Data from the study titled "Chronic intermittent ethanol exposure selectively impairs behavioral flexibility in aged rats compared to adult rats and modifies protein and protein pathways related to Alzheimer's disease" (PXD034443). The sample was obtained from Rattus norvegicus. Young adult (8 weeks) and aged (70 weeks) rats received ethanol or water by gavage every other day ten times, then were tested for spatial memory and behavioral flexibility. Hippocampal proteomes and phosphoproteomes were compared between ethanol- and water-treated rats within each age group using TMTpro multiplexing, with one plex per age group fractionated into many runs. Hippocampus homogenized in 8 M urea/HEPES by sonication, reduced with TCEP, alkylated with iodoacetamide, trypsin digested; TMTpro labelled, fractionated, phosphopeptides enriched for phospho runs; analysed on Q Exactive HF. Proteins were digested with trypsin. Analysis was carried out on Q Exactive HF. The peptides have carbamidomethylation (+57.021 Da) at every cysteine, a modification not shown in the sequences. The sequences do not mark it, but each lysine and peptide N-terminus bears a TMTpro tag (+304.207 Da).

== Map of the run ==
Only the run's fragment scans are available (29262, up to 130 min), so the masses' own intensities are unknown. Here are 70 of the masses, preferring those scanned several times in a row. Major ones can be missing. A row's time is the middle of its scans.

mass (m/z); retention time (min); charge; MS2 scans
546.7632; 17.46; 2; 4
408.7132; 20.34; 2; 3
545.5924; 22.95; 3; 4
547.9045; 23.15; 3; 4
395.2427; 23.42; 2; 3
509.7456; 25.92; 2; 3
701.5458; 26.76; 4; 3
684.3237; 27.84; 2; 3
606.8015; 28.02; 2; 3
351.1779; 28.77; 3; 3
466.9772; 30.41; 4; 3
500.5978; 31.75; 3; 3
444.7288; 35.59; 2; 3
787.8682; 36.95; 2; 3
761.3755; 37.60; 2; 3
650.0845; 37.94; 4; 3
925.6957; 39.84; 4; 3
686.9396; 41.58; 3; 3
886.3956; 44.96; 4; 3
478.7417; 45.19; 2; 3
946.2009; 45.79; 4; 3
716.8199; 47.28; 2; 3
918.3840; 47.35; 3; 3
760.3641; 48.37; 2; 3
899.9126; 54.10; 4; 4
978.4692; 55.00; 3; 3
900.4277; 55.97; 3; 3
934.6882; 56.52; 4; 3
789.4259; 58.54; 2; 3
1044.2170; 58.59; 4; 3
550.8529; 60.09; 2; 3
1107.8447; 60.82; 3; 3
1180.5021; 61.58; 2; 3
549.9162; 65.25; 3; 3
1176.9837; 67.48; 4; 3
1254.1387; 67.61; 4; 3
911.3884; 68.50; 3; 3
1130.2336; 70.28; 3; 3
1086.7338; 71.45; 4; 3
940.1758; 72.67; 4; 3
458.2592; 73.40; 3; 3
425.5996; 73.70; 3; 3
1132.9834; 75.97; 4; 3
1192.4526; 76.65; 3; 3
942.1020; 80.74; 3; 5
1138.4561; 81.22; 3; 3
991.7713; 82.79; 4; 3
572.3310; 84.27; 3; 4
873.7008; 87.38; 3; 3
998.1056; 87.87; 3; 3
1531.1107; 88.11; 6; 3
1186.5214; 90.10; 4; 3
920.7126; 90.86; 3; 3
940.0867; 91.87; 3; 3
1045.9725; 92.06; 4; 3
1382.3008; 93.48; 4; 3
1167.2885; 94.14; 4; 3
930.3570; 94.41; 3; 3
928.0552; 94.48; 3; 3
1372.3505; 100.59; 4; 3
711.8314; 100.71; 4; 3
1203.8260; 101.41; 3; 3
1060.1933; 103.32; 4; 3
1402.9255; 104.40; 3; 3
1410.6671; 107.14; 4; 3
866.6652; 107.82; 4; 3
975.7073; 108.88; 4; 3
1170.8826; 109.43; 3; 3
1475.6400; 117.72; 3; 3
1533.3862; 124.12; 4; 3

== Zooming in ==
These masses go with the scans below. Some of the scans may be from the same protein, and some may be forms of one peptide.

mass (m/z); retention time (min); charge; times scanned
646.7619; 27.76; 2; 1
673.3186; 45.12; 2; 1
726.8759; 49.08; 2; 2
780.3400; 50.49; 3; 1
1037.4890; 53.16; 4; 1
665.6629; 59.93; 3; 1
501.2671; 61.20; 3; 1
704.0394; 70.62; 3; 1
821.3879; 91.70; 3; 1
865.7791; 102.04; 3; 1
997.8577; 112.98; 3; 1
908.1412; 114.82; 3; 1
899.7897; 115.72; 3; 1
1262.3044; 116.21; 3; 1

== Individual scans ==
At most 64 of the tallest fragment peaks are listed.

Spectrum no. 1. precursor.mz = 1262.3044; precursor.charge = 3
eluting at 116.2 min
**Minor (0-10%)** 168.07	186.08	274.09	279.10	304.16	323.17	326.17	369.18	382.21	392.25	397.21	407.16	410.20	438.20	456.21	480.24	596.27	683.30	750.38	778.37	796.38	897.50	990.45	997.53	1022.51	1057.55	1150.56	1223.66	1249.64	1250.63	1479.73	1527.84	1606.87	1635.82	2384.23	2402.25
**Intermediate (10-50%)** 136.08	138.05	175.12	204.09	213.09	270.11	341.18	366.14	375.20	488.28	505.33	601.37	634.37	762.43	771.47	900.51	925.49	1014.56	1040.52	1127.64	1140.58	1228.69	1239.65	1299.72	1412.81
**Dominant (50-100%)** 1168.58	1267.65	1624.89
Proposed peptides: {"SLEQYDQVPDGVSGTS(+79.97)LPDLATLNEGILLAER": "possible", "SLEQYDQVPDGVS(+79.97)GTSLPDLATLNEGILLAER": "unlikely", "SLEQYDQVPDGVSGT(+79.97)SLPDLATLNEGILLAER": "unlikely"}
The peaks do not settle the modification site.
Source protein: Epidermal growth factor receptor substrate 15-like 1 (Eps15l1, A0A8I6A726)
Peak assignments, taking the likeliest candidate: imm Y (136.08), y_1 (175.12), PD internal (213.09), PDG internal (270.11), YD internal (279.10), y_2 (304.16), LPD internal (326.17), VPDG internal (369.18), y_3 (375.20), b_1 (392.25), PDLA internal (397.21), QYD internal (407.16), PDGVS internal (456.21), y_4 (488.28), b_2 (505.33), y_5 (601.37), b_3 (634.37), b_4 (762.43), y_7 (771.47), a_5 (897.50), y_8 (900.51), b_5 (925.49), y_9-NH3 (997.53), y_9 (1014.56), b_6-H2O (1022.51), b_6 (1040.52), y_10 (1127.64), a_7 (1140.58), b_7-H2O (1150.56), b_7 (1168.58), y_11 (1228.69), a_8 (1239.65), b_8-H2O (1249.64), b_8-NH3 (1250.63), b_8 (1267.65), y_12 (1299.72), y_13 (1412.81), b_10 (1479.73), y_14 (1527.84), y_15-H2O (1606.87), y_15 (1624.89), b_12 (1635.82)

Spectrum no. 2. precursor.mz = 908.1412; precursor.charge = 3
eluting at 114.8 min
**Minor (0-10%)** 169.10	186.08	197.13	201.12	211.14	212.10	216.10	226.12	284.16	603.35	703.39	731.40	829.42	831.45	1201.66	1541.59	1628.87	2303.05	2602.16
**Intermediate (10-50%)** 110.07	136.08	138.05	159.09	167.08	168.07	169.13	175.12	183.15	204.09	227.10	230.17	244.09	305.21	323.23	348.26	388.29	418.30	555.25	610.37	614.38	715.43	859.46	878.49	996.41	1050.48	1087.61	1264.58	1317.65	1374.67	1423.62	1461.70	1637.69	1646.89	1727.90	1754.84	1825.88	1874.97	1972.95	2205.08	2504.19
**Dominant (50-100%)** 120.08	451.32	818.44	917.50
Proposed peptides: unassigned

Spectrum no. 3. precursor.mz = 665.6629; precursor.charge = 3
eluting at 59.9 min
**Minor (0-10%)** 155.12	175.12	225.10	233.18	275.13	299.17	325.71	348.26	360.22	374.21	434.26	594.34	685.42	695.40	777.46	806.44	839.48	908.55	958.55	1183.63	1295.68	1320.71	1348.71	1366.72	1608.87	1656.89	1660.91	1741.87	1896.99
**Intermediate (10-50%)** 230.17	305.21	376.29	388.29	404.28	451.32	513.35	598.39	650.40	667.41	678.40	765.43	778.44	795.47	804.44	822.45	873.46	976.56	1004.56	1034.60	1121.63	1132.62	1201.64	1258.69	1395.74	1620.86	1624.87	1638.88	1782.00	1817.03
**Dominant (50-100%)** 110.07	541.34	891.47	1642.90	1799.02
Proposed peptides: {"VHHSGS(+79.97)IQS(+79.97)FK": "probable"}
Source protein: Anoctamin (Ano3, F1M0A0)
Peak assignments: imm H (110.07), HS internal (225.10), HH internal (275.13), intact tag (305.21), b_4-H2O++ (374.21), a_1 (376.29), b_1 (404.28), y_1 (451.32), a_2 (513.35), b_2 (541.34), y_2 (598.39), a_3 (650.40), y_3-H3PO4 (667.41), b_3 (678.40), b_4 (765.43), y_4-H3PO4 (795.47), b_5-H2O (804.44), b_5 (822.45), b_6-H3PO4 (891.47), y_5-H3PO4 (908.55), b_7-H3PO4 (1004.56), b_8-H3PO4 (1132.62)

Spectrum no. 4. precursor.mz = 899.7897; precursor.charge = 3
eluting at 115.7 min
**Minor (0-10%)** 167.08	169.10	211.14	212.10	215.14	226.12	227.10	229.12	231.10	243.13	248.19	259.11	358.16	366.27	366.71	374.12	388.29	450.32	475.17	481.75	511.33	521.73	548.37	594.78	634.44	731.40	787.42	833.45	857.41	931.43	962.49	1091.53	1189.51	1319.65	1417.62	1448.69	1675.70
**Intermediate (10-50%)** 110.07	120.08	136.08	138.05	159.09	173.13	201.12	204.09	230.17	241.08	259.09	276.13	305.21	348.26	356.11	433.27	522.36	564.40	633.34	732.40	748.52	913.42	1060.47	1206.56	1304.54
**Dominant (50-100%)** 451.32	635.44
Proposed peptides: no confident match

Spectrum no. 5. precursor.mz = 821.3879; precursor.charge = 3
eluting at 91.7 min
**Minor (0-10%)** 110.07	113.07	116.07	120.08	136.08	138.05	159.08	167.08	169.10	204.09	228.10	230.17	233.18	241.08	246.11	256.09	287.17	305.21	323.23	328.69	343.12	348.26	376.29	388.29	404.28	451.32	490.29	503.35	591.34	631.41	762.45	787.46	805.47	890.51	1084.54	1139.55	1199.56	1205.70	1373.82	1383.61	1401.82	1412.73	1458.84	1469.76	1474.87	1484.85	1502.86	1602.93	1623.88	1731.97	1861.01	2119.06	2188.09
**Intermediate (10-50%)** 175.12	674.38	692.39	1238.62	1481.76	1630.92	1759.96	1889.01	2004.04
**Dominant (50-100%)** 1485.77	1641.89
Proposed peptides: {"GQTTLPFRPVTQEEDDS(+79.97)AS": "probable", "GQTTLPFRPVTQEEDDSAS(+79.97)": "unlikely"}
The peaks do not settle the modification site.
Source protein: Structural maintenance of chromosomes protein 6 (Smc6, D4AB26)
Peak assignments, taking the likeliest candidate: imm F (120.08), y_2-H2O (159.08), y_3-H3PO4 (246.11), intact tag (305.21), b_2 (490.29), b_3 (591.34), b_4-H2O (674.38), b_4 (692.39), b_5-H2O (787.46), b_5 (805.47), b_8 (1205.70), a_10 (1373.82), b_10 (1401.82), a_11 (1474.87), b_11-H2O (1484.85), b_11 (1502.86), a_12 (1602.93), b_12 (1630.92), a_13 (1731.97), b_13 (1759.96), a_14 (1861.01), b_14 (1889.01), b_15 (2004.04), b_16 (2119.06), b_17-H3PO4 (2188.09)

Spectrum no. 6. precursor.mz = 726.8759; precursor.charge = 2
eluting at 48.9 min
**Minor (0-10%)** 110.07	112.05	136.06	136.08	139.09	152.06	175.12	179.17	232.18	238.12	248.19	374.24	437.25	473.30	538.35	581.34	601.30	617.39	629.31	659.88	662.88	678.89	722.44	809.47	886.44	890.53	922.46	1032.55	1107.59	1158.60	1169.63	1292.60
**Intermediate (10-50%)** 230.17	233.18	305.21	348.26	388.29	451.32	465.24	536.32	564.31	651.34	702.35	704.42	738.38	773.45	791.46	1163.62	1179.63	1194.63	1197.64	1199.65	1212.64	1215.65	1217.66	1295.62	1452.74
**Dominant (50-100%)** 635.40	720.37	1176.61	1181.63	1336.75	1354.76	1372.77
Proposed peptides: {"CVSS(+79.97)PSK": "probable"}
Source protein: Fibroblast growth factor 13 (Fgf13, Q9ERW3)
Peak assignments: intact tag (305.21), a_1 (437.25), y_1 (451.32), b_1 (465.24), a_2 (536.32), y_2 (538.35), b_2 (564.31), y_3-H2O (617.39), y_3 (635.40), b_3 (651.34), y_4-H3PO4 (704.42), b_4-H3PO4 (720.37), y_5-H3PO4 (791.46), y_6-H3PO4 (890.53), precursor (1452.74)

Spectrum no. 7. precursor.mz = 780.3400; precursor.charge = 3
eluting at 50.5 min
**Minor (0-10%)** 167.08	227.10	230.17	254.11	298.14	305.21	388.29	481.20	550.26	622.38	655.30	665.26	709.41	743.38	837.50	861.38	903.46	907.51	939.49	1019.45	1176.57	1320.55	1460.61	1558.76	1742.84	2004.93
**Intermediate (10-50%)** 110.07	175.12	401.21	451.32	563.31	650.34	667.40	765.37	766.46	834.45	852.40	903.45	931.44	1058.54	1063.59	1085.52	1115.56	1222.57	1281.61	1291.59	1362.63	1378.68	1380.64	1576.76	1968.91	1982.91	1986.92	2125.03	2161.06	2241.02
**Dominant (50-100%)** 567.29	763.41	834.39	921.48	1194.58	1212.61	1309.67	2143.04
Proposed peptides: {"GSNSDS(+79.97)PPGHSAPVPS(+79.97)PER": "confident"}
Source protein: Ankyrin repeat domain 63 (Ankrd63, A0A8I6AAG2)
Peak assignments: imm H (110.07), y_1 (175.12), PE internal (227.10), intact tag (305.21), y_3 (401.21), b_3 (563.31), y_5-H3PO4 (567.29), b_4 (650.34), y_5 (665.26), y_7-H3PO4 (763.41), b_5 (765.37), b_6-H3PO4 (834.39), y_8-H3PO4 (834.45), y_7 (861.38), y_9-H3PO4 (921.48), b_7-H3PO4 (931.44), y_9 (1019.45), y_10-H3PO4 (1058.54), b_9-H3PO4 (1085.52), y_11-H3PO4 (1115.56), y_12-H3PO4 (1212.61), b_10-H3PO4 (1222.57), y_13-H3PO4 (1309.67), b_10 (1320.55), b_12-H3PO4 (1380.64), b_12-H2O (1460.61), b_14-H3PO4 (1576.76)

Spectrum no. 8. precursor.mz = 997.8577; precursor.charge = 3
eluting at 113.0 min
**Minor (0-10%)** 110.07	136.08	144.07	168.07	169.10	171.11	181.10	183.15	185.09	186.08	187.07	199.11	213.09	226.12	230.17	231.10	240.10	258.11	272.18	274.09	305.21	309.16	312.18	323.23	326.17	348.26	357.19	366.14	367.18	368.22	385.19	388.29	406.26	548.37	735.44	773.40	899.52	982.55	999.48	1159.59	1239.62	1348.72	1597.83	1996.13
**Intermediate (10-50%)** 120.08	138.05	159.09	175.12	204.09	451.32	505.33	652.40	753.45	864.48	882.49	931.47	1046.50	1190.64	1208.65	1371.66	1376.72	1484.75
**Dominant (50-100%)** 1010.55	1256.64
Proposed peptides: {"TVFTEQPTWIIDPIDGTTNFVHR": "confident"}
Source protein: Inositol monophosphatase 1 (Impa1, P97697)
Peak assignments: imm H (110.07), imm F (120.08), imm W (159.09), PT-CO internal (171.11), y_1 (175.12), PT-H2O internal (181.10), DP-CO internal (185.09), PT internal (199.11), DP internal (213.09), QP internal (226.12), TE internal (231.10), EQ-H2O internal (240.10), EQ internal (258.11), intact tag (305.21), y_2 (312.18), IDP internal (326.17), PTW-H2O internal (367.18), PTW internal (385.19), b_1 (406.26), b_2 (505.33), b_3 (652.40), b_4-H2O (735.44), b_4 (753.45), y_6 (773.40), b_5-H2O (864.48), b_5 (882.49), y_8 (931.47), a_6 (982.55), b_6 (1010.55), y_9 (1046.50), y_10 (1159.59), b_8-H2O (1190.64), b_8 (1208.65), y_11-NH3 (1239.62), y_11 (1256.64), y_12 (1371.66), b_9-H2O (1376.72), y_13 (1484.75), y_14 (1597.83)

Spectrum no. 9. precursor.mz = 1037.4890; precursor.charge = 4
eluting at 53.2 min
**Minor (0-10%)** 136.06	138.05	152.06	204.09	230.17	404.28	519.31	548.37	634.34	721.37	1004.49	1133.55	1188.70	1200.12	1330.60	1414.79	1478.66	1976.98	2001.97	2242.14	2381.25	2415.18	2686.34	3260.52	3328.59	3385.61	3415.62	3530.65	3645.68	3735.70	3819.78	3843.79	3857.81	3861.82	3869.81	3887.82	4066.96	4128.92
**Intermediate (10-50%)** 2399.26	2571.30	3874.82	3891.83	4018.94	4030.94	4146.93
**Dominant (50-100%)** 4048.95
Proposed peptides: {"VDDSPS(+79.97)TSGGSSDGDQRESVQQEPEREQVQPK": "unlikely", "VDDSPSTS(+79.97)GGSSDGDQRESVQQEPEREQVQPK": "unlikely", "VDDSPSTSGGS(+79.97)SDGDQRESVQQEPEREQVQPK": "unlikely", "VDDSPSTSGGSS(+79.97)DGDQRESVQQEPEREQVQPK": "unlikely"}
The peaks do not settle the modification site.
Source protein: Ubiquitin-conjugating enzyme E2E 2 (Ube2e2, A0ABK0LL26), if the peptide is right
Peak assignments, taking the likeliest candidate: b_1 (404.28), b_2 (519.31), y_2 (548.37), b_3 (634.34), b_4 (721.37), y_7 (1188.70), y_17++ (1200.12), y_9 (1414.79), b_13-H3PO4 (1478.66), y_17-H2O (2381.25), y_17 (2399.26), y_19 (2571.30), y_20 (2686.34), y_28-H3PO4 (3328.59), y_29-H3PO4 (3415.62), y_30-H3PO4 (3530.65), y_31-H3PO4 (3645.68), precursor (4146.93)

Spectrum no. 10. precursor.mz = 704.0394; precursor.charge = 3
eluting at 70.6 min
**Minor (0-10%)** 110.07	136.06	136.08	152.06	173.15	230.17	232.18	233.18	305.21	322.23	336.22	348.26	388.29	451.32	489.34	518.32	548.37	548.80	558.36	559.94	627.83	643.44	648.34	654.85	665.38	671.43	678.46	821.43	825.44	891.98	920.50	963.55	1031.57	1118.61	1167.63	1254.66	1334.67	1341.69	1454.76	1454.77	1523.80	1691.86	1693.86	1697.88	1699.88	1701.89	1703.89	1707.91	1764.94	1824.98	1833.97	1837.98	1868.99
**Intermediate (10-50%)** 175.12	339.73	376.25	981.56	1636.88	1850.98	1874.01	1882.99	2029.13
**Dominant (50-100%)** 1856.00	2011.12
Proposed peptides: {"ALS(+79.97)LSSADSTDAKR": "confident"}
Source protein: Proline-rich coiled-coil 2B (Prrc2b, D3ZZ51)
Peak assignments: y_1 (175.12), intact tag (305.21), y_3++ (339.73), a_1 (348.26), b_1 (376.25), b_2 (489.34), y_7++ (548.80), b_3-H3PO4 (558.36), y_9++ (627.83), b_4-H3PO4 (671.43), y_3 (678.46), y_6-H2O (963.55), y_6 (981.56), b_8-H3PO4 (1031.57), b_9-H3PO4 (1118.61), y_8 (1167.63), y_9 (1254.66), b_11-H3PO4 (1334.67), y_10 (1341.69), y_11 (1454.77), y_12-H3PO4 (1523.80), y_13-H3PO4 (1636.88)

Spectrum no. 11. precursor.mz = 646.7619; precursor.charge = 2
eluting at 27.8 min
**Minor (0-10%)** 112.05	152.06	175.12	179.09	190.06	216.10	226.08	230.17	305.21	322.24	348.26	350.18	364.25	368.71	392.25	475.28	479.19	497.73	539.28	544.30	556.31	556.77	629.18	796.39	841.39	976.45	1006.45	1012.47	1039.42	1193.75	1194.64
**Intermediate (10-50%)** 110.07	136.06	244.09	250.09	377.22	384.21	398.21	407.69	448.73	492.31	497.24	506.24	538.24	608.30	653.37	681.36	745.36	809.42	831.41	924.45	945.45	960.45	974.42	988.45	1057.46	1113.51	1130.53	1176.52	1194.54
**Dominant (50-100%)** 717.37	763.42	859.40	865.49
Proposed peptides: no confident match

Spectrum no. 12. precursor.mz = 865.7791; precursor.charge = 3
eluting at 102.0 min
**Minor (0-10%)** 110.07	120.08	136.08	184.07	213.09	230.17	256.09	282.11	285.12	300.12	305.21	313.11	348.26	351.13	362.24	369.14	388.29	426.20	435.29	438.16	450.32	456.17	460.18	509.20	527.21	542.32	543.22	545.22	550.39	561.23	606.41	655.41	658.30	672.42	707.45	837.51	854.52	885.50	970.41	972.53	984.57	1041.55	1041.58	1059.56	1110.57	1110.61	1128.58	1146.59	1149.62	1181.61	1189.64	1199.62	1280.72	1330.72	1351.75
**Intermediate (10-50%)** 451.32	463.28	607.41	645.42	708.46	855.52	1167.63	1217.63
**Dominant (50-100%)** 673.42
Proposed peptides: {"GTPIPDSSSALGS(+79.97)GEFTGVK": "confident"}
Source protein: Epidermal growth factor receptor substrate 15-like 1 (Eps15l1, A0A8I6A726)
Peak assignments: imm F (120.08), PD internal (213.09), PDS-H2O internal (282.11), PDS internal (300.12), intact tag (305.21), b_1 (362.24), a_2 (435.29), y_1 (451.32), b_2 (463.28), b_3-H2O (542.32), PDSSSA internal (545.22), y_2 (550.39), y_3 (607.41), a_4 (645.42), b_4-H2O (655.41), b_4 (673.42), y_4 (708.46), y_5-H2O (837.51), y_5 (855.52), b_6 (885.50), b_7 (972.53), y_6 (984.57), b_8-H2O (1041.55), y_7 (1041.58), b_8 (1059.56), y_8-H3PO4 (1110.61), b_9-H2O (1128.58), b_9 (1146.59), y_9-H3PO4 (1167.63), a_10 (1189.64), b_10-H2O (1199.62), b_10 (1217.63), y_10-H3PO4 (1280.72), b_11 (1330.72), y_11-H3PO4 (1351.75)

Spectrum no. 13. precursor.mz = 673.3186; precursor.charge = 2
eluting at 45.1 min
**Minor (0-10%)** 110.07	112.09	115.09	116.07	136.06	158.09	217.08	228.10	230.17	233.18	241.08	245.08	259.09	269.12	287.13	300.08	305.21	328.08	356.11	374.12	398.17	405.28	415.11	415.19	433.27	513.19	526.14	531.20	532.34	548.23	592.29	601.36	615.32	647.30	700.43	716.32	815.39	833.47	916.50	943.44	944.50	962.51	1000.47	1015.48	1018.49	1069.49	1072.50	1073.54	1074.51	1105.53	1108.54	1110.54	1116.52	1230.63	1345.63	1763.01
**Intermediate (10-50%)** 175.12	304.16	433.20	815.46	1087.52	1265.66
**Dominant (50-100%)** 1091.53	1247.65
Proposed peptides: {"QVS(+79.97)VDEER": "confident"}
Source protein: Junctophilin (Jph3, D3ZWH2)
Peak assignments: imm R-NH3 (112.09), y_1-NH3 (158.09), y_1 (175.12), y_2-NH3 (287.13), y_2 (304.16), intact tag (305.21), DEE-H2O internal (356.11), DEE internal (374.12), a_1 (405.28), y_3-H2O (415.19), y_3 (433.20), b_1 (433.27), y_4-NH3 (531.20), b_2 (532.34), y_4 (548.23), b_3-H3PO4 (601.36), y_5 (647.30), b_4-H3PO4 (700.43), y_6-H3PO4 (716.32), y_7-H3PO4 (815.39), b_5-H3PO4 (815.46), b_6-H3PO4 (944.50), b_7-H3PO4 (1073.54), precursor (1345.63)

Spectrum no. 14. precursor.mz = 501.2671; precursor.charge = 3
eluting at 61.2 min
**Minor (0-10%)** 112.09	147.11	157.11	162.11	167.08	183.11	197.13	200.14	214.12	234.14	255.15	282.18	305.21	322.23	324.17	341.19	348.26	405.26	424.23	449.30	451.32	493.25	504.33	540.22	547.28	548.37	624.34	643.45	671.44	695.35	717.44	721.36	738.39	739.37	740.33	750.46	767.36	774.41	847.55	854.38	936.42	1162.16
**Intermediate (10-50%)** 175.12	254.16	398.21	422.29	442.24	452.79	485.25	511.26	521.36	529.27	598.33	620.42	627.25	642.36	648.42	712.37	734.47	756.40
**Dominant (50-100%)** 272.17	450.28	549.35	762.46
Proposed peptides: {"VLMGGLRDT(+79.97)R": "unlikely"}
Source protein: E3 ubiquitin-protein ligase pellino homolog (Peli2, A0A8I5YCN0), if the peptide is right
Peak assignments: imm R-NH3 (112.09), y_1-H2O (157.11), y_1 (175.12), intact tag (305.21), GLRD internal (442.24), y_4-H3PO4 (529.27), a_3 (620.42), y_4 (627.25), y_5-H3PO4 (642.36), b_3 (648.42), y_5 (740.33), y_7-H3PO4 (756.40), b_5 (762.46), y_7 (854.38)

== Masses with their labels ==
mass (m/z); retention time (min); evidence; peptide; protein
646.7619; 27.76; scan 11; no label; -
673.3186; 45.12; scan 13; QVS(+79.97)VDEER; Jph3
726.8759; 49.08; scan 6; CVSS(+79.97)PSK; Fgf13
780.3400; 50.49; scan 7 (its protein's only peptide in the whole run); GSNSDS(+79.97)PPGHSAPVPS(+79.97)PER; Ankrd63 (rests on one peptide)
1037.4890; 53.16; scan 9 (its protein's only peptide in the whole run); VDDSPS(+79.97)TSGGSSDGDQRESVQQEPEREQVQPK (only a guess); Ube2e2, if the peptide is right (rests on one peptide)
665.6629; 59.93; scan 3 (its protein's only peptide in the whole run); VHHSGS(+79.97)IQS(+79.97)FK; Ano3 (rests on one peptide)
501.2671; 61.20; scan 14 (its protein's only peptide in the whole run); VLMGGLRDT(+79.97)R (only a guess); Peli2, if the peptide is right (rests on one peptide)
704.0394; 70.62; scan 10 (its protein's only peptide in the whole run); ALS(+79.97)LSSADSTDAKR; Prrc2b (rests on one peptide)
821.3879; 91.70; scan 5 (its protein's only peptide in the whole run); GQTTLPFRPVTQEEDDS(+79.97)AS (site uncertain); Smc6 (rests on one peptide)
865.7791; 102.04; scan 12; GTPIPDSSSALGS(+79.97)GEFTGVK; Eps15l1
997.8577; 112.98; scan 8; TVFTEQPTWIIDPIDGTTNFVHR; Impa1
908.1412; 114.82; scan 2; no label; -
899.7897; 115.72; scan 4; no label; -
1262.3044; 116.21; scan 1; SLEQYDQVPDGVSGTS(+79.97)LPDLATLNEGILLAER (site uncertain); Eps15l1

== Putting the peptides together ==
- Scans 1 and 12: 2 peptides of Epidermal growth factor receptor substrate 15-like 1 (Eps15l1, A0A8I6A726). These scans cover residues 365-384 and 560-591 of its 925 residues.